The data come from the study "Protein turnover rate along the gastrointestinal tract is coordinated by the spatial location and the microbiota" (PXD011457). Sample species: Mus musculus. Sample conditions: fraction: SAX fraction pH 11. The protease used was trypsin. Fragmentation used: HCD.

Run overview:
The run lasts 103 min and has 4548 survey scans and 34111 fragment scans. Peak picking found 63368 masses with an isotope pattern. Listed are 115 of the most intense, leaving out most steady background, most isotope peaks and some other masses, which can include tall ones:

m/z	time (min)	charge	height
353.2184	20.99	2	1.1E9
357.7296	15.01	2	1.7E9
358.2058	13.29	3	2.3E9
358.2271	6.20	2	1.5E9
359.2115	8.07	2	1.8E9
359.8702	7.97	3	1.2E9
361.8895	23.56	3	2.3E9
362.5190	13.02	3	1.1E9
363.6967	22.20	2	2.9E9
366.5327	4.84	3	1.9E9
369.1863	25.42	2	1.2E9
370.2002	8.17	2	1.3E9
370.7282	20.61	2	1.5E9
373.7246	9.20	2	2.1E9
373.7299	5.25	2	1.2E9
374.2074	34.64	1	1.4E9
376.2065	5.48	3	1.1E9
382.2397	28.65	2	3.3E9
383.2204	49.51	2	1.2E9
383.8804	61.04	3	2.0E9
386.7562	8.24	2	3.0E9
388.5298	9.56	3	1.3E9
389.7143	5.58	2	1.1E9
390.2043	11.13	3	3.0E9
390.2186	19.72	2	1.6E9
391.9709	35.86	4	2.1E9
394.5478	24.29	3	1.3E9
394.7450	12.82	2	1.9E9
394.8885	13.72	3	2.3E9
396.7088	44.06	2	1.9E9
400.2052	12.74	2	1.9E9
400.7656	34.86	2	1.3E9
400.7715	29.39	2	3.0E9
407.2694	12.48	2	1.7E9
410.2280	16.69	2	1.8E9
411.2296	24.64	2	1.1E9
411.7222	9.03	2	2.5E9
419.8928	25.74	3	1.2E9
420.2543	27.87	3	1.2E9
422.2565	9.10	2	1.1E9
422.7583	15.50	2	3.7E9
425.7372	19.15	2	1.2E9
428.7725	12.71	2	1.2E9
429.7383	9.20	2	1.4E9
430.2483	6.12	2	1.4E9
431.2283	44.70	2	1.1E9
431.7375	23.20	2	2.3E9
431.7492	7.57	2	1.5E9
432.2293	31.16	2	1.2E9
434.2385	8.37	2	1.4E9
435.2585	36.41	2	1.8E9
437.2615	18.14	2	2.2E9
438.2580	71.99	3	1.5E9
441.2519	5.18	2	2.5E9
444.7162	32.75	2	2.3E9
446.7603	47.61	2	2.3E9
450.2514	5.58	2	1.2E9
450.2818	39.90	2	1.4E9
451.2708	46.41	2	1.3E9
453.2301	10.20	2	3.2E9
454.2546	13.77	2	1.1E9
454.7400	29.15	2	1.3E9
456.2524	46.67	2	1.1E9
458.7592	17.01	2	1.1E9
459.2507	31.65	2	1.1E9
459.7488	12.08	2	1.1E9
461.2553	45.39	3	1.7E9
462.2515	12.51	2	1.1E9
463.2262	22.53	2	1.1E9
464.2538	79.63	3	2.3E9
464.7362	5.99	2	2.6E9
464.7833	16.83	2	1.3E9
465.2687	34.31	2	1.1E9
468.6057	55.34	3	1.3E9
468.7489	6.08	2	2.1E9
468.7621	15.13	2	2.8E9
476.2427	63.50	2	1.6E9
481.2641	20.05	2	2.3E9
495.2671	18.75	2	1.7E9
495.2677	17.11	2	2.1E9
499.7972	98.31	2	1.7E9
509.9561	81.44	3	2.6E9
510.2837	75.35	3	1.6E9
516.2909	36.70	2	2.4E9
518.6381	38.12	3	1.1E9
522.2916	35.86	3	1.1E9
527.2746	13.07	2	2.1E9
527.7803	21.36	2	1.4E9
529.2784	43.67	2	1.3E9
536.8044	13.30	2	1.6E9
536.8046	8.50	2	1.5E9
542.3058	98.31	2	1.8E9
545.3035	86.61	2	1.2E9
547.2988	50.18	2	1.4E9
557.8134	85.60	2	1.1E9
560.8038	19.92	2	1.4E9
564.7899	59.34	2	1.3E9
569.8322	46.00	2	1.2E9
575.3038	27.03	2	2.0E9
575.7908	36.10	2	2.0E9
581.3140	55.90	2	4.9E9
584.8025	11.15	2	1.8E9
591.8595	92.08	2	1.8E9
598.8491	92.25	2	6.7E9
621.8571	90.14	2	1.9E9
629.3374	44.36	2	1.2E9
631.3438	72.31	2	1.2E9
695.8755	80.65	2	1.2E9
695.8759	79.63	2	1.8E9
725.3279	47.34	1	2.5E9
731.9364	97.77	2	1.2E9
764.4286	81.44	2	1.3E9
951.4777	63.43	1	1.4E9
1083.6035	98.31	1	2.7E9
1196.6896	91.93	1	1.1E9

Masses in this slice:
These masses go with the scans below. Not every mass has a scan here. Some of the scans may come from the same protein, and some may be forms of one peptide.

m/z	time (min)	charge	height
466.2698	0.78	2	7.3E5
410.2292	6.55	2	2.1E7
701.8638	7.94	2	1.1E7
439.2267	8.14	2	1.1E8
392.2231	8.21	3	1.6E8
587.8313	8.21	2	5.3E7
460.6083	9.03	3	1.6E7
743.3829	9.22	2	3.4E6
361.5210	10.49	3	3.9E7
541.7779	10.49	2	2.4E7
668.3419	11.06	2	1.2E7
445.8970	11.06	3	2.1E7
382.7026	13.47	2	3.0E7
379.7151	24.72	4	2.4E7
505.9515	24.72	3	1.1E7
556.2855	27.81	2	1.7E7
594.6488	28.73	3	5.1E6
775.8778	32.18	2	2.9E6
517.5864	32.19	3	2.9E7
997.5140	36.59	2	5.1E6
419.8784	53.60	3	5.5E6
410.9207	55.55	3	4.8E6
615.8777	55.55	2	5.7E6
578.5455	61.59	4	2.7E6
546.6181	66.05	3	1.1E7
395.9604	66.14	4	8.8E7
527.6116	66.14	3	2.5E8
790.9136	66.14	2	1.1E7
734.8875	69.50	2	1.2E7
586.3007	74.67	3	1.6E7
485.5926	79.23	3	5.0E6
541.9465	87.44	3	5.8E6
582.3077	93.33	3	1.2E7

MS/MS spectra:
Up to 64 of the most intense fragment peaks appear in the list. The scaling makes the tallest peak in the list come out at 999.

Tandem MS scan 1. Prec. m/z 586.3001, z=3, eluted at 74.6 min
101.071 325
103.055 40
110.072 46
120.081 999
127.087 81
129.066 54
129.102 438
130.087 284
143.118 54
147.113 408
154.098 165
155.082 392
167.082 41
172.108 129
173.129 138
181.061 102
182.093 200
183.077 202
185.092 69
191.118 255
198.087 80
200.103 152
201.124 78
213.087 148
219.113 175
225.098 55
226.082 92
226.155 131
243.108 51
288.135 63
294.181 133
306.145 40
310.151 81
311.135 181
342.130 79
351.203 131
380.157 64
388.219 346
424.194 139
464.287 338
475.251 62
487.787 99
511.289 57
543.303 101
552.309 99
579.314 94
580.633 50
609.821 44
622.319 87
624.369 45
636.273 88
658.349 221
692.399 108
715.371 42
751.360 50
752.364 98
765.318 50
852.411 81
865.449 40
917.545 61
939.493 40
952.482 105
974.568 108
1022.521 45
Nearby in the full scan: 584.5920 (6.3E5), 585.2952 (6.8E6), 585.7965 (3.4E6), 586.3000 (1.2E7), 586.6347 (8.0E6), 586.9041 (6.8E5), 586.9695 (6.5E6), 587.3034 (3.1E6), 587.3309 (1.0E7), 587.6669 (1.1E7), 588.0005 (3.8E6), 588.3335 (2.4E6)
Ranked matches: {"QAQNPDEGPKLDLGFK": "99%"}
From: Adaptin ear-binding coat-associated protein 2 (Necap2, Q9D1J1)
Ion assignments: imm(F) = 120.081, y(1)-18 = 129.102, y(1) = 147.113, int GP = 155.082, y(4) = 464.287, a(1) = 101.071, y(1)-17 = 130.087, y(12)^2 = 658.349, b(2)-17 = 183.077, b(2)-18 = 182.093, b(3)-17 = 311.135, b(2) = 200.103, int PD = 213.087, b(4)-18 = 424.194, y(2) = 294.181, y(3) = 351.203, int PK = 226.155, a(2) = 172.108, y(6) = 692.399, y(9) = 974.568, y(10)-18^2 = 543.303, y(9)^2 = 487.787, y(10)^2 = 552.309, y(5) = 579.314, b(6)-18 = 636.273, int GP-28 = 127.087, b(3)-18 = 310.151, int PDE = 342.130, int PD-28 = 185.092, y(8) = 917.545, int QN = 243.108, b(7)-18 = 765.318, int PKLDLG = 624.369, y(11)^2 = 609.821, y(13)^2 = 715.371
Likely also present: FASLEFSPGSK, charge 2, m/z 585.30; its peaks: b(2) = 219.113, b(3) = 306.145, y(4) = 388.219, y(5) = 475.251, y(6) = 622.319, y(7) = 751.360, y(10) = 1022.521

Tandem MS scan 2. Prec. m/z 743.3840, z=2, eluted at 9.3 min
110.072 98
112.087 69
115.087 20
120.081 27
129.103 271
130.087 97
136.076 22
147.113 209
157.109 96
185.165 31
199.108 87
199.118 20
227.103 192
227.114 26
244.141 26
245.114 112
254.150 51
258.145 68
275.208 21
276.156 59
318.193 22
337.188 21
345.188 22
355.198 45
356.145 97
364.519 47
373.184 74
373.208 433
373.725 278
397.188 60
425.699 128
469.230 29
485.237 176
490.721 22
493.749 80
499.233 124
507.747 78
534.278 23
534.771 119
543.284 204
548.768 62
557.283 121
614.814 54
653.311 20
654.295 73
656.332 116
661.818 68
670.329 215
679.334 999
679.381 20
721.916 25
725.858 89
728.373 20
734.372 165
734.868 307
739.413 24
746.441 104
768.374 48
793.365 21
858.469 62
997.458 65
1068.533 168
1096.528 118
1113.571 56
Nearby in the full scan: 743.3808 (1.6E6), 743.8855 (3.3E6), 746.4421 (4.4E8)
Ranked matches: {"RSESGHRGFVPEK": "99%"}
From: Thyroid hormone receptor-associated protein 3 (Thrap3, Q569Z6)
Ion assignments: y(3) = 373.208, prec-17^2 = 734.868, y(1)-18 = 129.103, b(12)^2 = 670.329, y(1) = 147.113, int PE = 227.103, prec-18^2 = 734.372, b(8)-17^2 = 425.699, b(10)^2 = 557.283, b(10)-17 = 1096.528, y(12)-18^2 = 656.332, imm(H) = 110.072, y(1)-17 = 130.087, int PE-28 = 199.108, b(9)^2 = 507.747, b(3) = 373.184, b(6) = 654.295, imm(R-17) = 112.087, y(2)-18 = 258.145, b(12)-17^2 = 661.818, b(9)-17 = 997.458, b(10)-17^2 = 548.768, b(7)-17^2 = 397.188, y(2) = 276.156, y(3)-18 = 355.198, imm(F) = 120.081, b(2)-17 = 227.114, b(2) = 244.141, a(3) = 345.188, b(7)-17 = 793.365

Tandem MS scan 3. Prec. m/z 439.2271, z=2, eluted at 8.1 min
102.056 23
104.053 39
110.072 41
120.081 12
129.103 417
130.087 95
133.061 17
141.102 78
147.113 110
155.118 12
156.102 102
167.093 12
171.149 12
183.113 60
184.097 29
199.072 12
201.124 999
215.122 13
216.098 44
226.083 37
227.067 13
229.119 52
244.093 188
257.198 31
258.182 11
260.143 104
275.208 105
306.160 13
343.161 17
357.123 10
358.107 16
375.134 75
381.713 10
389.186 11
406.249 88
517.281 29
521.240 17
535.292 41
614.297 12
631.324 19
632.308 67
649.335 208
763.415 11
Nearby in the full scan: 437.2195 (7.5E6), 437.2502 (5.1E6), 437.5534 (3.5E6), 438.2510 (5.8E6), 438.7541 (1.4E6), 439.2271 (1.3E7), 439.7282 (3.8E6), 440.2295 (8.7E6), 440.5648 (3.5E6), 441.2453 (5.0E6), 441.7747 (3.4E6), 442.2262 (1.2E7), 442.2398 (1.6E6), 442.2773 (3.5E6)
Ranked matches: {"DINEMKK": "99%"}
From: Solute carrier family 2, facilitated glucose transporter member 2 (Slc2a2, P14246)
Ion assignments: a(2) = 201.124, y(1)-18 = 129.103, y(5) = 649.335, int NE = 244.093, y(1) = 147.113, y(2) = 275.208, int MK = 260.143, y(1)-17 = 130.087, y(3) = 406.249, int NEM = 375.134, y(5)-17 = 632.308, b(2) = 229.119, int NE-28 = 216.098, y(4) = 535.292, imm(M) = 104.053, int NE-18 = 226.083, y(2)-18 = 257.198, y(4)-18 = 517.281, imm(E) = 102.056, y(5)-18 = 631.324, b(3) = 343.161, int EMK = 389.186, y(2)-17 = 258.182, int NEM-18 = 357.123, y(6)^2 = 381.713

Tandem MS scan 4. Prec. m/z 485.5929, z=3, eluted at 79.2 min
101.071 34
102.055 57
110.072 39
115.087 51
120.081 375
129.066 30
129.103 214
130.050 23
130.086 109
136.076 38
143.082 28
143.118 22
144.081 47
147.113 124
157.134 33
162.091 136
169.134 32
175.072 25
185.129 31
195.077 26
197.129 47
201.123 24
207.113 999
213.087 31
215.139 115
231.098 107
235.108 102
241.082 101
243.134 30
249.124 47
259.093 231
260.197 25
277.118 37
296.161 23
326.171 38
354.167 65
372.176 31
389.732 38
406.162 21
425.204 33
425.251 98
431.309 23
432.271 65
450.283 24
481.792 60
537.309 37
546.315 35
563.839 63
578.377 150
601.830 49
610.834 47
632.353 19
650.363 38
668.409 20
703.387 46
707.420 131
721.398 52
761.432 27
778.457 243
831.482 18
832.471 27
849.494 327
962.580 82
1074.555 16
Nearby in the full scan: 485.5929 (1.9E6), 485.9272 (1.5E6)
Ranked matches: {"SFEEIAAEFRKK": "99%"}
From: Solute carrier family 2, facilitated glucose transporter member 2 (Slc2a2, P14246)
Ion assignments: a(2) = 207.113, imm(F) = 120.081, y(7) = 849.494, y(6) = 778.457, int EE = 259.093, y(1)-18 = 129.103, y(4) = 578.377, y(5) = 707.420, y(1) = 147.113, int EI-28 = 215.139, y(1)-17 = 130.086, int EE-28 = 231.098, b(2) = 235.108, int EE-18 = 241.082, y(7)^2 = 425.251, y(8) = 962.580, int FRK = 432.271, int EEI-18 = 354.167, y(8)^2 = 481.792, imm(E) = 102.055, int AA-28 = 115.087, y(10)-18^2 = 601.830, int FE-28 = 249.124, y(10)^2 = 610.834, y(6)^2 = 389.732, int FE = 277.118, y(9)-18^2 = 537.309, y(9)^2 = 546.315, int IA-28 = 157.134, int IA = 185.129, int EEI = 372.176, int EI = 243.134, int AA = 143.082, y(6)-17 = 761.432, y(7)-17 = 832.471, y(3) = 431.309, int FEE = 406.162, y(7)-18 = 831.482

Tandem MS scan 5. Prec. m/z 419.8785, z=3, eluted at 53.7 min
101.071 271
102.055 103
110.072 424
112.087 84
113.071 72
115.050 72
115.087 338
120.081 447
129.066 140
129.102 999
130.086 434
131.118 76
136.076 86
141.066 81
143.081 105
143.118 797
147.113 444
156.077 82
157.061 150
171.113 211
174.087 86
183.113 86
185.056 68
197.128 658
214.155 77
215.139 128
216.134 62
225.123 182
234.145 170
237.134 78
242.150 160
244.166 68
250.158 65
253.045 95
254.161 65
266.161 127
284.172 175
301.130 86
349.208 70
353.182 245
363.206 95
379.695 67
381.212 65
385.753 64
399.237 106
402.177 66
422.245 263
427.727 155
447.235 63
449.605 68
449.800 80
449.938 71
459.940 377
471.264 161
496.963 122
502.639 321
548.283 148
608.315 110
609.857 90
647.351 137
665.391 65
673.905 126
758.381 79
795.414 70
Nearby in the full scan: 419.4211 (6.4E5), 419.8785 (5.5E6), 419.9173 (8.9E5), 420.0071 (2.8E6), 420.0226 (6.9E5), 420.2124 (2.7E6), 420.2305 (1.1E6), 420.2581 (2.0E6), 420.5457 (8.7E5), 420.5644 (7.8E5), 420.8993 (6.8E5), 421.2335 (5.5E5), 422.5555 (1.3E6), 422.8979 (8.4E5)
Ranked matches: {"NSDGSFRIFSK": "99%"}
From: Plasma membrane calcium-transporting ATPase 1 (Atp2b1, G5E829)
Ion assignments: y(1)-18 = 129.102, imm(F) = 120.081, y(1) = 147.113, y(1)-17 = 130.086, y(2) = 234.145, y(8)^2 = 471.264, y(6)^2 = 399.237, y(3)-18 = 363.206, a(2) = 174.087, imm(R-17) = 112.087, b(2)-17 = 185.056, y(3) = 381.212, y(2)-18 = 216.134

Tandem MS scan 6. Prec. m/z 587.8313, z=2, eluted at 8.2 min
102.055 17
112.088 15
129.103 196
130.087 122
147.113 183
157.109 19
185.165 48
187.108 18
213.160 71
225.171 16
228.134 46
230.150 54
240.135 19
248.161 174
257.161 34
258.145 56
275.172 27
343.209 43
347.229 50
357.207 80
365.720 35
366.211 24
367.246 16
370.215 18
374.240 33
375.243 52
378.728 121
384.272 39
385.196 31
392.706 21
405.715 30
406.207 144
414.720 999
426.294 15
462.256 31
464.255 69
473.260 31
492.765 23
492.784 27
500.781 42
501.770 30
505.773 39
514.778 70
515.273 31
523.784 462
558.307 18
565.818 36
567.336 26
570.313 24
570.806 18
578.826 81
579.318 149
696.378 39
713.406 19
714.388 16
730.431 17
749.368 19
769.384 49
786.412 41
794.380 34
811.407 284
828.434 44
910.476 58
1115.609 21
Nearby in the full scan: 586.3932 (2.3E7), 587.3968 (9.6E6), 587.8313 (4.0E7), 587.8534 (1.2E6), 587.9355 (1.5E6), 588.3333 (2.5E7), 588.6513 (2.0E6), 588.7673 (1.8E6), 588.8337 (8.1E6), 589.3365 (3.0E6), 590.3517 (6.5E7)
Ranked matches: {"RLRGTEDVTK": "99%"}
From: Solute carrier family 2, facilitated glucose transporter member 2 (Slc2a2, P14246)
Ion assignments: b(7)^2 = 414.720, b(7)-17 = 811.407, y(1)-18 = 129.103, y(1) = 147.113, y(2) = 248.161, prec-17^2 = 579.318, b(7)-17^2 = 406.207, y(1)-17 = 130.087, prec-18^2 = 578.826, b(6)^2 = 357.207, b(9)^2 = 514.778, b(8)^2 = 464.255, b(8)-17 = 910.476, y(2)-18 = 230.150, y(3) = 347.229, b(7) = 828.434, b(9)-18^2 = 505.773, b(6)-17 = 696.378, y(4) = 462.256, b(7)-18^2 = 405.715, b(5)-17 = 567.336, b(6) = 713.406, y(7) = 749.368, imm(E) = 102.055, b(3) = 426.294, imm(R-17) = 112.088

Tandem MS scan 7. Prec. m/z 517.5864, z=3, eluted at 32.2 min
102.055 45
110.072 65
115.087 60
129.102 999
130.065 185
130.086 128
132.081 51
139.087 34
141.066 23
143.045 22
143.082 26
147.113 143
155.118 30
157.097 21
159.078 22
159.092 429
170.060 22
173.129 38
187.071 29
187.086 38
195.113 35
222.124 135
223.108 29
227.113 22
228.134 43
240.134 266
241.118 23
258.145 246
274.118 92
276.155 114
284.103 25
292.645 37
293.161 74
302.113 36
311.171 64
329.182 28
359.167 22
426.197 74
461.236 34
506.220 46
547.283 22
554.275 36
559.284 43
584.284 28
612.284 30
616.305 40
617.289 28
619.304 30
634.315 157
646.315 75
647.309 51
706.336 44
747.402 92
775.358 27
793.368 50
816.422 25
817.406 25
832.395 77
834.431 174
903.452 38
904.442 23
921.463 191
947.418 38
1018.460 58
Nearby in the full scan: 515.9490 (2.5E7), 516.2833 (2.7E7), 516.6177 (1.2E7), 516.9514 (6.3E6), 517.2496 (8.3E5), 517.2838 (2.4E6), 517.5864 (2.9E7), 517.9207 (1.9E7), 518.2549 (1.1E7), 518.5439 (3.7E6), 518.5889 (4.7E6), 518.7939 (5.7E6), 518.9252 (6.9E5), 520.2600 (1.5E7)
Ranked matches: {"EKADWSSLSRDEK": "99%"}
From: Cytochrome c oxidase subunit 4 isoform 1, mitochondrial (Cox4i1, P19783)
Ion assignments: y(1)-18 = 129.102, imm(W) = 159.092, b(2)-18 = 240.134, b(2) = 258.145, y(8) = 921.463, y(7) = 834.431, y(5) = 634.315, y(1) = 147.113, y(1)-17 = 130.086, y(2) = 276.155, int WS = 274.118, y(6) = 747.402, b(4)-18 = 426.197, b(3)-18 = 311.171, y(11)^2 = 647.309, a(1) = 102.055, y(5)-18 = 616.305, y(8)-18 = 903.452, y(3)-18^2 = 187.086, y(9)^2 = 554.275, int DW = 302.113, y(8)^2 = 461.236, b(5)-18 = 612.284, int AD = 187.071, b(3) = 329.182, y(5)-17 = 617.289, y(7)-18 = 816.422, y(7)-17 = 817.406, b(2)-17 = 241.118, y(8)-17 = 904.442, y(4) = 547.283, int AD-28 = 159.078, b(6)^2 = 359.167

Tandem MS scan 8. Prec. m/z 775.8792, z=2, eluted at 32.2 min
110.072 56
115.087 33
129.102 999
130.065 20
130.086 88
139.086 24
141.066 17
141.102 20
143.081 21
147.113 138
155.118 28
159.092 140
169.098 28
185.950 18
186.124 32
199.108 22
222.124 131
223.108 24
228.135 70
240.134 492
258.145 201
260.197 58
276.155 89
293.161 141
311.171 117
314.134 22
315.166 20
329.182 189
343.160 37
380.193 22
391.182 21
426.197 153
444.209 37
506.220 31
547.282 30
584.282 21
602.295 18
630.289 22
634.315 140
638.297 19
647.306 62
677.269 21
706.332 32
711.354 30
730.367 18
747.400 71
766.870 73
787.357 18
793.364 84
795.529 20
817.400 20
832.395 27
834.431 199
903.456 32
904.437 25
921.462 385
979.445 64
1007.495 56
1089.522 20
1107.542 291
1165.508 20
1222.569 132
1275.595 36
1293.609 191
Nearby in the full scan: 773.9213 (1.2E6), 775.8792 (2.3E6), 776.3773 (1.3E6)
Same neutral mass as scan 7, in a different charge state and at about the same time. The peaks in common include that scan's y(1), y(2), y(4), y(5), y(6), y(7), y(8) and y(11)^2.
Ranked matches: {"EKADWSSLSRDEK": "99%"}
From: Cytochrome c oxidase subunit 4 isoform 1, mitochondrial (Cox4i1, P19783)
Ion assignments: y(1)-18 = 129.102, b(2)-18 = 240.134, y(8) = 921.462, y(9) = 1107.542, b(2) = 258.145, y(7) = 834.431, y(11) = 1293.609, b(3) = 329.182, b(4)-18 = 426.197, imm(W) = 159.092, y(5) = 634.315, y(1) = 147.113, y(10) = 1222.569, b(3)-18 = 311.171, y(2) = 276.155, y(1)-17 = 130.086, prec-18^2 = 766.870, y(6) = 747.400, y(11)^2 = 647.306, b(4) = 444.209, b(11) = 1275.595, y(8)-18 = 903.456, y(12)^2 = 711.354, y(4) = 547.282, y(8)-17 = 904.437, b(5) = 630.289, y(3) = 391.182, y(9)-18 = 1089.522, y(7)-17 = 817.400, int KAD = 315.166, b(11)^2 = 638.297, y(6)-17 = 730.367, a(5) = 602.295

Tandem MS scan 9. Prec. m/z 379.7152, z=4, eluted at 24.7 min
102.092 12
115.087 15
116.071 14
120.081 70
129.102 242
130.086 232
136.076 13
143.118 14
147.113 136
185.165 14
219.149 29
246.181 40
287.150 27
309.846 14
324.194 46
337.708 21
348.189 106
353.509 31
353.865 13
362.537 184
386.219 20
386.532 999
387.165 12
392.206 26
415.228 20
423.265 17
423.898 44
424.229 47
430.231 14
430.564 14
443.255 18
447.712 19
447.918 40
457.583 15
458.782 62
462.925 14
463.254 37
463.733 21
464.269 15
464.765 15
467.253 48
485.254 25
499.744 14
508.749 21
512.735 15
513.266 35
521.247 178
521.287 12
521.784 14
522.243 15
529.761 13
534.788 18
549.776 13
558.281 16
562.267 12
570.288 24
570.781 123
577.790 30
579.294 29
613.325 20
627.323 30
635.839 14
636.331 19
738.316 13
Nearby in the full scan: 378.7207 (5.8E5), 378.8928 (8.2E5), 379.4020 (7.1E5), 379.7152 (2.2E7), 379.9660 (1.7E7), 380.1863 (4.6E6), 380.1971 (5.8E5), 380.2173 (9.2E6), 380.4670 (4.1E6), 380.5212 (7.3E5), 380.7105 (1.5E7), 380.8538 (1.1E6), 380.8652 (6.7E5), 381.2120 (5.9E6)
Ranked matches: {"VFRPRDRDDIVK": "99%"}
From: Plasma membrane calcium-transporting ATPase 1 (Atp2b1, G5E829)
Ion assignments: b(9)^3 = 386.532, y(1)-18 = 129.102, y(1)-17 = 130.086, y(1) = 147.113, b(9)-17^2 = 570.781, b(8)^3 = 348.189, imm(F) = 120.081, b(10)^3 = 424.229, y(10)^3 = 423.898, y(2) = 246.181, b(8)-17^2 = 513.266, b(10)-17^2 = 627.323, b(9)^2 = 579.294, a(2) = 219.149, b(9)-18^2 = 570.288, b(6)^2 = 386.219, b(7)^2 = 464.269, b(8)^2 = 521.784, b(10)^2 = 635.839, b(7)^3 = 309.846, int DRD = 387.165

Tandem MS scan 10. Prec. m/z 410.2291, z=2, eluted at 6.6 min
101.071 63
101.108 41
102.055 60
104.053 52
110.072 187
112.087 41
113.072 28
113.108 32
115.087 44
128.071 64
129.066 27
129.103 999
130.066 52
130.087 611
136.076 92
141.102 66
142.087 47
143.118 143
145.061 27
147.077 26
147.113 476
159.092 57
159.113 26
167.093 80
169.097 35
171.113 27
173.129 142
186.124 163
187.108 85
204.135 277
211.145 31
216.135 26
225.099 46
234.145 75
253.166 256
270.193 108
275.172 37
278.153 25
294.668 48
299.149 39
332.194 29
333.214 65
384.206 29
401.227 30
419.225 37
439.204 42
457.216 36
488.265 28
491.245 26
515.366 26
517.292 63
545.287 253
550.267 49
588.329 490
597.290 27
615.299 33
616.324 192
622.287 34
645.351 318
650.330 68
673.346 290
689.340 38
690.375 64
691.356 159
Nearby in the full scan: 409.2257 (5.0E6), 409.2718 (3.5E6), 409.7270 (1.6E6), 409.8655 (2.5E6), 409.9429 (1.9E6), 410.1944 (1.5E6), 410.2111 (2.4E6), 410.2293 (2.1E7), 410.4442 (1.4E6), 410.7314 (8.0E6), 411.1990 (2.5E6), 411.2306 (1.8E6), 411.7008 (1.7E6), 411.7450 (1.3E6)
Ranked matches: {"LRMSGAGK": "99%"}
From: ATP-dependent 6-phosphofructokinase, liver type (Pfkl, P12382)
Ion assignments: y(1)-18 = 129.103, y(1)-17 = 130.087, a(6) = 588.329, y(1) = 147.113, a(7) = 645.351, b(7) = 673.346, y(2) = 204.135, b(2)-17 = 253.166, b(5) = 545.287, b(6) = 616.324, y(2)-18 = 186.124, b(2) = 270.193, y(2)-17 = 187.108, a(5) = 517.292, int GA-28 = 101.071, imm(M) = 104.053, y(6) = 550.267, imm(K) = 101.108, imm(R-17) = 112.087, y(7)-17 = 689.340, y(5) = 419.225, y(3) = 275.172, b(3)-17 = 384.206, y(4) = 332.194, b(4) = 488.265, int SG = 145.061, int GA = 129.066

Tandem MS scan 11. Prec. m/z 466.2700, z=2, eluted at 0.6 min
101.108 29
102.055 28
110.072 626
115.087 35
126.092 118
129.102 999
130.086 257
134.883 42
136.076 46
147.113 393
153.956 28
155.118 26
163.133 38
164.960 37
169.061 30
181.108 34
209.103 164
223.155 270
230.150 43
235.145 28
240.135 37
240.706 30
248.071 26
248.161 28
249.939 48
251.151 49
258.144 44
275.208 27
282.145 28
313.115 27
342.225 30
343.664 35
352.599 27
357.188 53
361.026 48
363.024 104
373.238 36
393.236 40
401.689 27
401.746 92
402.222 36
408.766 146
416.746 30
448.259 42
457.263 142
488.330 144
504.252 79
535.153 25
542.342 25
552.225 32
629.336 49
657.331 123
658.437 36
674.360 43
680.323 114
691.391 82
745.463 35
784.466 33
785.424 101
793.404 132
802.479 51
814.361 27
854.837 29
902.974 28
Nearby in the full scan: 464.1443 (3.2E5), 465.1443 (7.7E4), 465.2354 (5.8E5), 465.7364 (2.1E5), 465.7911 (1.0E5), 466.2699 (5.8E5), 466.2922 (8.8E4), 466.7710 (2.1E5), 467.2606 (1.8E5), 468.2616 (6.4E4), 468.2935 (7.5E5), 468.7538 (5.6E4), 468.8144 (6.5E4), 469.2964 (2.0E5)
Ranked matches: {"EGSGLGRKK": "99%"}
From: RNA-binding protein 10 (Rbm10, Q99KG3)
Ion assignments: y(1)-18 = 129.102, y(1) = 147.113, y(1)-17 = 130.086, y(4) = 488.330, prec-18^2 = 457.263, b(7) = 657.331, b(8) = 785.424, y(8)^2 = 401.746, y(8) = 802.479, a(7) = 629.336, int SGL = 258.144, y(8)-17^2 = 393.236, int SGL-18 = 240.135, y(6) = 658.437, y(7)^2 = 373.238, y(7) = 745.463, int GRK = 342.225, b(2)-18 = 169.061, imm(K) = 101.108, a(1) = 102.055, y(2) = 275.208, b(4)-18 = 313.115

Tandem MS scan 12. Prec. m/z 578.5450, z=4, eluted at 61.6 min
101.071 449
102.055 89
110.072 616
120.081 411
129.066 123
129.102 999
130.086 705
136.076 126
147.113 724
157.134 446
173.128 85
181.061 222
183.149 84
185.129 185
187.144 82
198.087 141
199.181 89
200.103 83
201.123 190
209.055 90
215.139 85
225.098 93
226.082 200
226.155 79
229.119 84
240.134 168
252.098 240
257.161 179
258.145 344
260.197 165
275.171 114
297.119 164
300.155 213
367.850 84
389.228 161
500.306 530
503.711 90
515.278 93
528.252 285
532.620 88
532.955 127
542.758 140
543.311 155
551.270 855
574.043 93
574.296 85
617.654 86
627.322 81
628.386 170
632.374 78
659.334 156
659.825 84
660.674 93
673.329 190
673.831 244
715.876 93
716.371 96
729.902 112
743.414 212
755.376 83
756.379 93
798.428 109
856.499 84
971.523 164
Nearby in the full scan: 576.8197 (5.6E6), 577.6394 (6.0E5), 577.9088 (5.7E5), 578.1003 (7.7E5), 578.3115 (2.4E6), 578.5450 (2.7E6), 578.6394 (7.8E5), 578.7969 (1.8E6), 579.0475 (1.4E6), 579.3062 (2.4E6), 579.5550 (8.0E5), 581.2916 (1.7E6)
Ranked matches: {"QNAQC[+57.0215]LHGDIAQSQREITLK selected as M+1": "55%"}
From: ATP-dependent RNA helicase DDX50 (Ddx50, Q99MJ9), if the peptide is right
Ion assignments: y(1)-18 = 129.102, y(1) = 147.113, y(1)-17 = 130.086, imm(H) = 110.072, a(1) = 101.071, int DIA = 300.155, b(2)-17 = 226.082, y(2) = 260.197, b(3)-17 = 297.119, y(14)^3+i = 532.955, y(13)^2 = 729.902, y(14)^2 = 798.428, prec-17^4 = 574.043, b(2)-18 = 225.098, b(9)-18^2 = 503.711, imm(E) = 102.055, y(14)^3 = 532.620, prec-17^4+i = 574.296

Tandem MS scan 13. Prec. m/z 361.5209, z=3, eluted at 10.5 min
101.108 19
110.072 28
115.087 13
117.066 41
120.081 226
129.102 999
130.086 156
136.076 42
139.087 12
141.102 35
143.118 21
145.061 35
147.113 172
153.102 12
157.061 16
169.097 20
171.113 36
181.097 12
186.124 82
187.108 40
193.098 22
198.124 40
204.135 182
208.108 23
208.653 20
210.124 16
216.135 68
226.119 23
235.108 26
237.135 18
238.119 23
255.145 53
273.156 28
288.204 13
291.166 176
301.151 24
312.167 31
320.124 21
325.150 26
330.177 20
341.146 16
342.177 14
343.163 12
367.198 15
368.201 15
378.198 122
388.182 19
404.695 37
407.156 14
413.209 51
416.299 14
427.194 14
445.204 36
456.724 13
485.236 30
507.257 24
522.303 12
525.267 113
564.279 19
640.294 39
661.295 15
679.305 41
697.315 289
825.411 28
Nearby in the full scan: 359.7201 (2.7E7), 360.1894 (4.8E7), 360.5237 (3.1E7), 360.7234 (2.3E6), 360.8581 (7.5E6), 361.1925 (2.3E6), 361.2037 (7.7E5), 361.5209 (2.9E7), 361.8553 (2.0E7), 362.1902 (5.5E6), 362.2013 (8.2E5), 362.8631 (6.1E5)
Ranked matches: {"LGSKGDFSSGK": "99%"}
From: Thyroid hormone receptor-associated protein 3 (Thrap3, Q569Z6)
Ion assignments: y(1)-18 = 129.102, y(7) = 697.315, imm(F) = 120.081, y(2) = 204.135, y(3) = 291.166, y(1) = 147.113, y(1)-17 = 130.086, y(4) = 378.198, y(5) = 525.267, y(2)-18 = 186.124, int SK = 216.135, y(8)^2 = 413.209, y(7)-18 = 679.305, int GS-28 = 117.066, int SK-18 = 198.124, y(2)-17 = 187.108, y(6) = 640.294, y(8)-17^2 = 404.695, b(2) = 171.113, int GS = 145.061, y(10)^2 = 485.236, y(3)-18 = 273.156, y(8) = 825.411, int FS = 235.108, y(5)-18 = 507.257, int KGD = 301.151, int GDF = 320.124, a(2) = 143.118, int GSKG = 330.177, imm(K) = 101.108, b(8)-17^2 = 388.182, int GDFS = 407.156, y(9)^2 = 456.724, b(2)-18 = 153.102

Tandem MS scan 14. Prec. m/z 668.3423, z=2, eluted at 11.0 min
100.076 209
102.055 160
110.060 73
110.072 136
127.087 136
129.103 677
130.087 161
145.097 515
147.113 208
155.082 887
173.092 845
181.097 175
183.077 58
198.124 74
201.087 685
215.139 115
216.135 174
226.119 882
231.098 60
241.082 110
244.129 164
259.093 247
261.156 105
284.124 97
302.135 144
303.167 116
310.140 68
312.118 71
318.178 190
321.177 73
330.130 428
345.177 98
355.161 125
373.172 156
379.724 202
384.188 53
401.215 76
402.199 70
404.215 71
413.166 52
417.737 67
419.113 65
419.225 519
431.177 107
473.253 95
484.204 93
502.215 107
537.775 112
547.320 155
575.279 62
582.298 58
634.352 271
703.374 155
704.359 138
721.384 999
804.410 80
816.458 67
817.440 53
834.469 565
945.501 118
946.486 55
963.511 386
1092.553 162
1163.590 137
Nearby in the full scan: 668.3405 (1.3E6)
Ranked matches: {"ATAEEISSKTGNK": "99%"}
From: 2,4-dienoyl-CoA reductase [(3E)-enoyl-CoA-producing], mitochondrial (Decr1, Q9CQ62)
Ion assignments: y(7) = 721.384, b(2)-18 = 155.082, b(3)-18 = 226.119, b(2) = 173.092, int AE = 201.087, y(1)-18 = 129.103, y(8) = 834.469, y(4) = 419.225, a(2) = 145.097, int AEE = 330.130, y(9) = 963.511, y(6) = 634.352, int EE = 259.093, y(1) = 147.113, y(3) = 318.178, a(3) = 216.135, b(3) = 244.129, y(10) = 1092.553, y(1)-17 = 130.087, imm(E) = 102.055, b(4) = 373.172, y(5) = 547.320, y(7)-18 = 703.374, int TAE = 302.135, y(7)-17 = 704.359, y(11) = 1163.590, b(4)-18 = 355.161, y(9)-18 = 945.501, int SSK = 303.167, y(10)-18^2 = 537.775, int EE-18 = 241.082, int TAEE = 431.177, b(5) = 502.215, y(2) = 261.156, a(4) = 345.177, int TAE-18 = 284.124, y(9)-18^2 = 473.253, b(5)-18 = 484.204, y(4)-18 = 401.215, int AEE-18 = 312.118, int SSKT = 404.215, y(4)-17 = 402.199, y(8)^2 = 417.737, y(8)-18 = 816.458, int EE-28 = 231.098, y(11)^2 = 582.298, int AE-18 = 183.077, y(9)-17 = 946.486, y(8)-17 = 817.440

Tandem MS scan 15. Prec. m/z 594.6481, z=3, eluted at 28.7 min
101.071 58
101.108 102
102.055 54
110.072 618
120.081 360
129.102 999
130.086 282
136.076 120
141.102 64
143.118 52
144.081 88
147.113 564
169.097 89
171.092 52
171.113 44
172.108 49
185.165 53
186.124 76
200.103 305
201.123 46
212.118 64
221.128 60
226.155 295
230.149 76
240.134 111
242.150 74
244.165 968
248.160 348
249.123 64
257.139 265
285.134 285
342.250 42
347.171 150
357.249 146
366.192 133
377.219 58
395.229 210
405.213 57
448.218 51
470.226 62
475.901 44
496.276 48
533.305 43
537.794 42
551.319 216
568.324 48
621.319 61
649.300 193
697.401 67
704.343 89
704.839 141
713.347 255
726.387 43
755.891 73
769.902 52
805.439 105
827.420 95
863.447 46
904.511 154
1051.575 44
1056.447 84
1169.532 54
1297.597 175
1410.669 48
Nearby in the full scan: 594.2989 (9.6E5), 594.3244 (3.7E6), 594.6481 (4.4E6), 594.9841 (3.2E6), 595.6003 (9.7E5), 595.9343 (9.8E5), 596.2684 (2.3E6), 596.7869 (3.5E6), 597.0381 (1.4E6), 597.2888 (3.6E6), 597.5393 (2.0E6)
Ranked matches: {"KGALAERQHTSMDLPK": "90%"}
From: RNA-binding protein 10 (Rbm10, Q99KG3)
Ion assignments: y(1)-18 = 129.102, y(2) = 244.165, imm(H) = 110.072, y(1) = 147.113, b(3)-18^2 = 120.081, y(2)-18 = 226.155, y(1)-17 = 130.086, b(13)^2 = 713.347, y(3) = 357.249, b(13)-17^2 = 704.839, b(3)-17 = 240.134, a(1) = 101.108, y(15)^2 = 827.420, b(2)-17 = 169.097, b(13)-18^2 = 704.343, b(2) = 186.124, int GAL = 242.150, imm(Q) = 101.071, imm(E) = 102.055, b(9)^2 = 496.276, b(10)-18^2 = 537.794
Likely also present: HFVALSTNTAK, charge 2, m/z 594.82; its peaks: b(2) = 285.134, b(5) = 568.324, y(6) = 621.319, y(8) = 805.439, y(9) = 904.511, y(10) = 1051.575

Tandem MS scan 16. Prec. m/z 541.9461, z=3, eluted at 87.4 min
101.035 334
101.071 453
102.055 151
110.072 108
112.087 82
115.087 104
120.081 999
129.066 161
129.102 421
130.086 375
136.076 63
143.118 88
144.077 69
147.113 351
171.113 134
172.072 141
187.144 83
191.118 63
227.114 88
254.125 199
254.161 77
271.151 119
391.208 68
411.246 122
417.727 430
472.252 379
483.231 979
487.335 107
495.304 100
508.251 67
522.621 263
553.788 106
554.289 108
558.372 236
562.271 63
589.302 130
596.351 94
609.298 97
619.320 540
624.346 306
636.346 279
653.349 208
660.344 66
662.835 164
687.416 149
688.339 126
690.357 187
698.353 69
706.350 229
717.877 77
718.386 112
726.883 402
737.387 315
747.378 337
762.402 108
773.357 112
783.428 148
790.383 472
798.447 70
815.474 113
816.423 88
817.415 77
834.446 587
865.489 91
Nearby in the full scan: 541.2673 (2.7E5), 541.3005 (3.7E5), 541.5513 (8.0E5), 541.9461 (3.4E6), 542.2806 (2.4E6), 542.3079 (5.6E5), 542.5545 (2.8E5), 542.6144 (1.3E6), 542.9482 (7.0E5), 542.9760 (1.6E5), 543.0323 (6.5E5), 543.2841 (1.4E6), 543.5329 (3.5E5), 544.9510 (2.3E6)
Ranked matches: {"[+43.0058]-GAFSRLDPTGRFEK": "85%"}
From: 2,4-dienoyl-CoA reductase [(3E)-enoyl-CoA-producing], mitochondrial (Decr1, Q9CQ62)
Ion assignments: imm(F) = 120.081, y(7) = 834.446, y(5)-17 = 619.320, b(7) = 790.383, y(7)^2 = 417.727, y(1)-18 = 129.102, y(12)^2 = 726.883, int SRLD = 472.252, y(1)-17 = 130.086, y(1) = 147.113, b(1) = 101.035, y(6) = 737.387, y(5) = 636.346, y(11)^2 = 653.349, imm(E) = 102.055, b(2) = 172.072, int PTGRFE = 688.339, b(7)-17 = 773.357, y(13)^2 = 762.402, imm(R-17) = 112.087, y(12)-18^2 = 717.877, y(7)-17 = 817.415, a(2) = 144.077, int FSR = 391.208, b(5) = 562.271

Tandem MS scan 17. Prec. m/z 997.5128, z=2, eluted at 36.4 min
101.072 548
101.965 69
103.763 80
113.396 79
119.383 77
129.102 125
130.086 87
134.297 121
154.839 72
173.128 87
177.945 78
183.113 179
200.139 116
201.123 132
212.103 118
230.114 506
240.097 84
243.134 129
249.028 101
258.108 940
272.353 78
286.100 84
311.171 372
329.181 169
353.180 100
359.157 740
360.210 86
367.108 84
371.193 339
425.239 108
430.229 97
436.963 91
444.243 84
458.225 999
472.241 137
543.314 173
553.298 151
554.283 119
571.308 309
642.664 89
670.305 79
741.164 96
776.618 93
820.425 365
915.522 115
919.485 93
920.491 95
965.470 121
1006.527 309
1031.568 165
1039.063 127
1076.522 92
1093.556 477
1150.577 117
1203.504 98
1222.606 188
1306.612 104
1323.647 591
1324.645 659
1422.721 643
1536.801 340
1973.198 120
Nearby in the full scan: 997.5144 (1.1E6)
Ranked matches: {"VTQEIVTESSVSSRQSQK selected as M+1": "99%"}
From: Desmoglein-2 (Dsg2, O55111)
Ion assignments: b(4) = 458.225, int QE = 258.108, int TQE = 359.157, y(12)+i = 1324.645, y(13) = 1422.721, y(12) = 1323.647, imm(Q) = 101.072, int TQ = 230.114, y(10) = 1093.556, b(3)-18 = 311.171, y(7) = 820.425, int QEI = 371.193, y(9) = 1006.527, b(5) = 571.308, y(11) = 1222.606, b(2)-18 = 183.113, a(5) = 543.314, b(3) = 329.181, b(5)-18 = 553.298, int TQEI = 472.241, b(2) = 201.123, int EI = 243.134, y(1)-18 = 129.102, b(5)-17 = 554.283, int TQ-18 = 212.103, y(12)-17 = 1306.612, int QEI-18 = 353.180, a(4) = 430.229, y(8)+i = 920.491, y(8) = 919.485, y(10)-17 = 1076.522, a(2) = 173.128, y(1)-17 = 130.086, int QE-18 = 240.097

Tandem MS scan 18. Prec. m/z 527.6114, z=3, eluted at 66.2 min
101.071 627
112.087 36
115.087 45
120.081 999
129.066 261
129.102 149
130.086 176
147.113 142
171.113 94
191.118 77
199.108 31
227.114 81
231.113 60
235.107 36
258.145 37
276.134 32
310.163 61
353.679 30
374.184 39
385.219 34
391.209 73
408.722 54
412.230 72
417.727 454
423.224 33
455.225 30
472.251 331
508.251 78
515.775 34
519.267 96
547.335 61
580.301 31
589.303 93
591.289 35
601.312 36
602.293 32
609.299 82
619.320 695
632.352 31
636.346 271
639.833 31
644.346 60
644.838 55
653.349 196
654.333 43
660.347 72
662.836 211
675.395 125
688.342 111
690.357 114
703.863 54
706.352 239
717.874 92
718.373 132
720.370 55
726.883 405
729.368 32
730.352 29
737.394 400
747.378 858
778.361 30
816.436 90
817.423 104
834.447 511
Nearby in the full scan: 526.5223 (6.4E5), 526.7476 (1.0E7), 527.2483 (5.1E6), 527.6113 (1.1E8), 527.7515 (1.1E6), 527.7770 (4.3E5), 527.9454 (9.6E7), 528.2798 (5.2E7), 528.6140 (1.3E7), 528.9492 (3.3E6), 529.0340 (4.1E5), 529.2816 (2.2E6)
Compared with scan 16, this peptide measures about 43.00 Da lighter. Shared peaks include scan 16's y(1), y(5), y(6), y(7), y(7)^2 and y(12)^2. Shifted by that mass: that scan's b(2) to 129.066, b(5) to 519.267, b(7) to 747.378.
Ranked matches: {"GAFSRLDPTGRFEK": "99%"}
From: 2,4-dienoyl-CoA reductase [(3E)-enoyl-CoA-producing], mitochondrial (Decr1, Q9CQ62)
Ion assignments: imm(F) = 120.081, b(7) = 747.378, y(5)-17 = 619.320, a(2) = 101.071, y(7) = 834.447, y(7)^2 = 417.727, y(12)^2 = 726.883, y(6) = 737.394, int SRLD = 472.251, y(5) = 636.346, b(2) = 129.066, y(1)-17 = 130.086, y(1)-18 = 129.102, y(1) = 147.113, y(12)-17^2 = 718.373, int PTGRFE = 688.342, y(7)-17 = 817.423, b(5) = 519.267, int PT-28 = 171.113, y(12)-18^2 = 717.874, y(7)-18 = 816.436, int FSR = 391.209, int PTGR = 412.230, y(5)-17^2 = 310.163, y(11)-18^2 = 644.346, y(6)-17 = 720.370, y(7)-18^2 = 408.722, y(2)-18 = 258.145, int FS = 235.107, imm(R-17) = 112.087, int RLD = 385.219, y(3) = 423.224, b(7)-18 = 729.368, b(3) = 276.134, b(6) = 632.352, int PT = 199.108, b(7)-17 = 730.352

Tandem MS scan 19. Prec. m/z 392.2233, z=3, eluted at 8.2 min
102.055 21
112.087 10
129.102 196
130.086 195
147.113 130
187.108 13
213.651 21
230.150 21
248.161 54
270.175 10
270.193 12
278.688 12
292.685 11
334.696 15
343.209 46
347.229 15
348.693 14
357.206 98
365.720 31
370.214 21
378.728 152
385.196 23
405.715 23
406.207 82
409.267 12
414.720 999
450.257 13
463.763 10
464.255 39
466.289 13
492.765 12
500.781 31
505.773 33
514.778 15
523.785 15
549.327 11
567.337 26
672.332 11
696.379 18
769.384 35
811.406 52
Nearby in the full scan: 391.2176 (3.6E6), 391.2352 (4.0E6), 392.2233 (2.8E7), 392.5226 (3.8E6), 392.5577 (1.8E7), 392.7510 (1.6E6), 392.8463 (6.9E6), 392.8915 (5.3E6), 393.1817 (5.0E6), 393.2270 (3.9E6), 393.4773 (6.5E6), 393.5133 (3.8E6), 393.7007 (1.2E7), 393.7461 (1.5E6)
The same neutral mass as scan 6, at another charge and at about the same time. Shared peaks include scan 6's b(6)^2, b(7)^2, b(8)^2, b(9)^2, y(1), y(2) and y(3).
Ranked matches: {"RLRGTEDVTK": "99%"}
From: Solute carrier family 2, facilitated glucose transporter member 2 (Slc2a2, P14246)
Ion assignments: b(7)^2 = 414.720, y(1)-18 = 129.102, y(1)-17 = 130.086, y(1) = 147.113, b(6)^2 = 357.206, b(7)-17^2 = 406.207, y(2) = 248.161, b(7)-17 = 811.406, b(8)^2 = 464.255, b(9)-18^2 = 505.773, b(5)-17 = 567.337, b(7)-18^2 = 405.715, b(3)^2 = 213.651, y(2)-18 = 230.150, imm(E) = 102.055, b(6)-17 = 696.379, y(3) = 347.229, b(9)^2 = 514.778, b(6)-17^2 = 348.693, b(4)-17 = 466.289, b(2) = 270.193, b(3)-17 = 409.267, b(5)^2 = 292.685, imm(R-17) = 112.087

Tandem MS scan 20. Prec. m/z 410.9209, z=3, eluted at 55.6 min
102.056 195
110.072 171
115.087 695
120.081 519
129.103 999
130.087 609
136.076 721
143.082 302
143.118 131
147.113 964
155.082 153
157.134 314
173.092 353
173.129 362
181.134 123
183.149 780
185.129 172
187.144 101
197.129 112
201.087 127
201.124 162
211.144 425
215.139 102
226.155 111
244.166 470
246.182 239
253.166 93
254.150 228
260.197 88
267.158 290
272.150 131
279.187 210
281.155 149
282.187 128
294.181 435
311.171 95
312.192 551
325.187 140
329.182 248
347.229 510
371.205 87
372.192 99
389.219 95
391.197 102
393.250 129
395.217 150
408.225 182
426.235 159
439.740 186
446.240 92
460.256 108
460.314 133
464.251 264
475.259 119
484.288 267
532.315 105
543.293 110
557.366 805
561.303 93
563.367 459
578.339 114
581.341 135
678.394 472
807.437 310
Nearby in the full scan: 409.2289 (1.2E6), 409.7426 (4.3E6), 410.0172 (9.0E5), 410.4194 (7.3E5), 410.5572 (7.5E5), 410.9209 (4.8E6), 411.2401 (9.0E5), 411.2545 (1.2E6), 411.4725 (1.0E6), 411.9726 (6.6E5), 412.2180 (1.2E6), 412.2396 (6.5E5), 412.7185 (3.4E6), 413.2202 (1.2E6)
Ranked matches: {"YKATPIPITVK": "99%"}
From: Desmoglein-2 (Dsg2, O55111)
Ion assignments: y(1)-18 = 129.103, y(1) = 147.113, y(5) = 557.366, imm(Y) = 136.076, y(1)-17 = 130.087, int TPI = 312.192, y(3) = 347.229, int TPI-18 = 294.181, b(9)-18^2 = 484.288, b(4) = 464.251, b(6)-17^2 = 329.182, y(2) = 246.182, y(5)^2 = 279.187, b(5)^2 = 281.155, y(4) = 460.314, b(5)-18^2 = 272.150, b(5)-18 = 543.293, b(5) = 561.303, b(4)-18 = 446.240

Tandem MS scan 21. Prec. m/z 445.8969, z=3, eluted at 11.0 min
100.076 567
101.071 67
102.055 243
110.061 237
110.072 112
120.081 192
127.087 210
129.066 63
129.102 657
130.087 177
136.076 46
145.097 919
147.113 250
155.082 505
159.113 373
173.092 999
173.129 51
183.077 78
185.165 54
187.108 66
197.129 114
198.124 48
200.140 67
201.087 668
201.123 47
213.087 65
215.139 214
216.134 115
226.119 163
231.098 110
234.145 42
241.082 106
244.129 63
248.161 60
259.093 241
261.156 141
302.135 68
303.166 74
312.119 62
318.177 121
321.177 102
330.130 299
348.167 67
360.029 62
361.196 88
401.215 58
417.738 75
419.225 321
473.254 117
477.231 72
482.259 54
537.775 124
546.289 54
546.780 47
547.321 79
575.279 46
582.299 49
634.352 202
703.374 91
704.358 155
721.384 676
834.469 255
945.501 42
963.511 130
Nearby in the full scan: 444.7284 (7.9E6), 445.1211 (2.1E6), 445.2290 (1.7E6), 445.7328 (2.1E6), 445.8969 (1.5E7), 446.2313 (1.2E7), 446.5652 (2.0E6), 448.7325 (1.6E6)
Same neutral mass as scan 14, at another charge and at about the same time. The peaks in common include scan 14's y(4), y(5), y(6), y(7), y(8), y(8)^2, y(9) and y(11)^2.
Ranked matches: {"ATAEEISSKTGNK": "99%"}
From: 2,4-dienoyl-CoA reductase [(3E)-enoyl-CoA-producing], mitochondrial (Decr1, Q9CQ62)
Ion assignments: b(2) = 173.092, a(2) = 145.097, y(7) = 721.384, int AE = 201.087, y(1)-18 = 129.102, b(2)-18 = 155.082, y(4) = 419.225, int AEE = 330.130, y(8) = 834.469, y(1) = 147.113, imm(E) = 102.055, int EE = 259.093, y(6) = 634.352, y(1)-17 = 130.087, b(3)-18 = 226.119, y(7)-17 = 704.358, y(2) = 261.156, y(9) = 963.511, y(10)-18^2 = 537.775, y(3) = 318.177, y(9)-18^2 = 473.254, a(3) = 216.134, int EE-28 = 231.098, int EE-18 = 241.082, y(7)-18 = 703.374, y(7)^2 = 361.196, y(5) = 547.321, int AE-18 = 183.077, y(8)^2 = 417.738, int SSK = 303.166, int TAE = 302.135, b(3) = 244.129, int AEE-18 = 312.119, y(4)-18 = 401.215, y(9)^2 = 482.259, int IS-28 = 173.129, y(11)^2 = 582.299, int IS = 201.123, y(10)^2 = 546.780, y(9)-18 = 945.501

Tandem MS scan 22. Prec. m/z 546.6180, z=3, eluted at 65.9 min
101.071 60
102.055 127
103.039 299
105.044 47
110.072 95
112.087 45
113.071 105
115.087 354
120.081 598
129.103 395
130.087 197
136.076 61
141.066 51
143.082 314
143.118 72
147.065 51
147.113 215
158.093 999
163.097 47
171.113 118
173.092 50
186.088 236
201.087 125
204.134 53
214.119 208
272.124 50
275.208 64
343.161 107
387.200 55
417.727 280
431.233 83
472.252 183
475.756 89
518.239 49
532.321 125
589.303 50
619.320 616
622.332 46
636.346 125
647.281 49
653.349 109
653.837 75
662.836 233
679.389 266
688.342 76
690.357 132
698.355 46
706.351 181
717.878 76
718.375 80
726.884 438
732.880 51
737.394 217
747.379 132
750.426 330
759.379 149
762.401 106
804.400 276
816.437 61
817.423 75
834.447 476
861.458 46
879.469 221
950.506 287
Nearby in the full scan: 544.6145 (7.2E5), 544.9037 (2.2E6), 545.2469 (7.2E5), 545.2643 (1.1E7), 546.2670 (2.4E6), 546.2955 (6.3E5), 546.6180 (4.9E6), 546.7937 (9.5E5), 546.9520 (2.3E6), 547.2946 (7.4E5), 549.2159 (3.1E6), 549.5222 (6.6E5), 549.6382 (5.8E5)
Compared with scan 18, the neutral mass is about 57.02 Da heavier. Shared peaks include that scan's y(1), y(5), y(6), y(7), y(7)^2 and y(12)^2. Moved by the same mass: that scan's b(2) to 186.088, b(7) to 804.400.
Ranked matches: {"[+57.0215]-GAFSRLDPTGRFEK": "85%"}
From: 2,4-dienoyl-CoA reductase [(3E)-enoyl-CoA-producing], mitochondrial (Decr1, Q9CQ62)
Ion assignments: a(2) = 158.093, y(5)-17 = 619.320, imm(F) = 120.081, y(7) = 834.447, y(12)^2 = 726.884, y(1)-18 = 129.103, y(7)^2 = 417.727, b(7) = 804.400, b(2) = 186.088, y(6) = 737.394, y(1) = 147.113, y(1)-17 = 130.087, int SRLD = 472.252, imm(E) = 102.055, y(5) = 636.346, y(11)^2 = 653.349, y(13)^2 = 762.401, y(12)-17^2 = 718.375, y(12)-18^2 = 717.878, int PTGRFE = 688.342, y(7)-17 = 817.423, y(7)-18 = 816.437, imm(R-17) = 112.087

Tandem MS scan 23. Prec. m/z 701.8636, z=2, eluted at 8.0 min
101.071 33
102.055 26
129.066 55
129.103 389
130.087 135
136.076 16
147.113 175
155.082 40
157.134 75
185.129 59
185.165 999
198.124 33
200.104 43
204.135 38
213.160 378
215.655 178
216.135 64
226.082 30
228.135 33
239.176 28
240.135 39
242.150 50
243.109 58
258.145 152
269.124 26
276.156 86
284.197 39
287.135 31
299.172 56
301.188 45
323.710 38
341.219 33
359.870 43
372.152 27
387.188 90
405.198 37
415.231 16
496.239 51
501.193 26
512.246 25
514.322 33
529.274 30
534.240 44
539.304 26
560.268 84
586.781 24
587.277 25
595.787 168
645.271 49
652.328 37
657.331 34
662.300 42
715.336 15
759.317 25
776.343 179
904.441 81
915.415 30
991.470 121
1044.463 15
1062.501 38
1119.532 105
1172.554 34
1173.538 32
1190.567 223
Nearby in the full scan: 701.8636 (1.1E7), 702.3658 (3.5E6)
Ranked matches: {"VIAGASKNQEEEK": "99%"}
From: Thyroid hormone receptor-associated protein 3 (Thrap3, Q569Z6)
Ion assignments: a(2) = 185.165, y(1)-18 = 129.103, b(2) = 213.160, y(11) = 1190.567, y(6) = 776.343, y(1) = 147.113, y(11)^2 = 595.787, y(2)-18 = 258.145, y(1)-17 = 130.087, y(8) = 991.470, y(10) = 1119.532, y(3)-18 = 387.188, y(2) = 276.156, y(10)^2 = 560.268, y(7) = 904.441, int IA-28 = 157.134, int SK = 216.135, int IA = 185.129, int NQ = 243.109, int AG = 129.066, y(8)^2 = 496.239, int IAG = 242.150, y(5)-17 = 645.271, y(4) = 534.240, int AGA = 200.104, y(5) = 662.300, b(3) = 284.197, y(9) = 1062.501, y(12)^2 = 652.328, y(3) = 405.198, y(11)-18 = 1172.554, b(4) = 341.219, imm(Q) = 101.071, int SK-18 = 198.124, y(11)-17 = 1173.538, int AGAS = 287.135, int NQE = 372.152, imm(E) = 102.055, int NQEE = 501.193, y(11)-17^2 = 587.277, y(6)-17 = 759.317, y(11)-18^2 = 586.781

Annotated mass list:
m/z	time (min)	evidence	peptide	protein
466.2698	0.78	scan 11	EGSGLGRKK	Rbm10
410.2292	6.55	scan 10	LRMSGAGK	Pfkl
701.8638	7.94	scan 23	VIAGASKNQEEEK	Thrap3
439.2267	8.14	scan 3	DINEMKK	Slc2a2
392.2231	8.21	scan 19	RLRGTEDVTK	Slc2a2
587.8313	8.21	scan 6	RLRGTEDVTK	Slc2a2
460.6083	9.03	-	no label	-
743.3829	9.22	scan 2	RSESGHRGFVPEK	Thrap3
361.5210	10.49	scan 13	LGSKGDFSSGK	Thrap3
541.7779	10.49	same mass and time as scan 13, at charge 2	LGSKGDFSSGK	Thrap3
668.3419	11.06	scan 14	ATAEEISSKTGNK	Decr1
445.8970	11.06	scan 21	ATAEEISSKTGNK	Decr1
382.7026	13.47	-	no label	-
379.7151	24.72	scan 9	VFRPRDRDDIVK	Atp2b1
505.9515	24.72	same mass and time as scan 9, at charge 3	VFRPRDRDDIVK	Atp2b1
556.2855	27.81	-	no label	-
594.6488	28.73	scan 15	KGALAERQHTSMDLPK	Rbm10
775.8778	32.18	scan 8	EKADWSSLSRDEK	Cox4i1
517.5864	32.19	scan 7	EKADWSSLSRDEK	Cox4i1
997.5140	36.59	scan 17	VTQEIVTESSVSSRQSQK selected as M+1	Dsg2
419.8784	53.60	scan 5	NSDGSFRIFSK	Atp2b1
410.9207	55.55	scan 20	YKATPIPITVK	Dsg2
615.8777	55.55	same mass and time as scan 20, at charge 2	YKATPIPITVK	Dsg2
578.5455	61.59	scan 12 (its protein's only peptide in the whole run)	QNAQC[+57.0215]LHGDIAQSQREITLK selected as M+1 (uncertain)	Ddx50, if the peptide is right (rests on one peptide)
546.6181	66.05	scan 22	[+57.0215]-GAFSRLDPTGRFEK	Decr1
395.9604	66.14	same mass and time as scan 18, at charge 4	GAFSRLDPTGRFEK	Decr1
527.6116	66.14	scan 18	GAFSRLDPTGRFEK	Decr1
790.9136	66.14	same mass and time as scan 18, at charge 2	GAFSRLDPTGRFEK	Decr1
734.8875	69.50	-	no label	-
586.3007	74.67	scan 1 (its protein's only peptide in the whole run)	QAQNPDEGPKLDLGFK	Necap2 (rests on one peptide)
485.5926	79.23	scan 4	SFEEIAAEFRKK	Slc2a2
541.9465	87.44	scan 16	[+43.0058]-GAFSRLDPTGRFEK	Decr1
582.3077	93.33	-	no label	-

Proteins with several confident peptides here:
- Scans 2, 13 and 23: 3 peptides of Thyroid hormone receptor-associated protein 3 (Thrap3, Q569Z6). These scans cover residues 453-465, 504-516 and 545-555 of its 951 residues.
- Scans 3, 4, 6 and 19: 3 peptides of Solute carrier family 2, facilitated glucose transporter member 2 (Slc2a2, P14246). These scans cover residues 261-277 and 490-501 of its 523 residues.
- Scans 5 and 9: 2 peptides of Plasma membrane calcium-transporting ATPase 1 (Atp2b1, G5E829). These scans cover residues 591-601 and 623-634 of its 1220 residues.
- Scans 11 and 15: 2 peptides of RNA-binding protein 10 (Rbm10, Q99KG3). These scans cover residues 700-715 and 873-881 of its 930 residues.
- Scans 14, 16, 18, 21 and 22: 2 peptides of 2,4-dienoyl-CoA reductase [(3E)-enoyl-CoA-producing], mitochondrial (Decr1, Q9CQ62). These scans cover residues 98-110 and 247-260 of its 335 residues.
- Scans 17 and 20: 2 peptides of Desmoglein-2 (Dsg2, O55111). These scans cover residues 373-383 and 906-923 of its 1122 residues.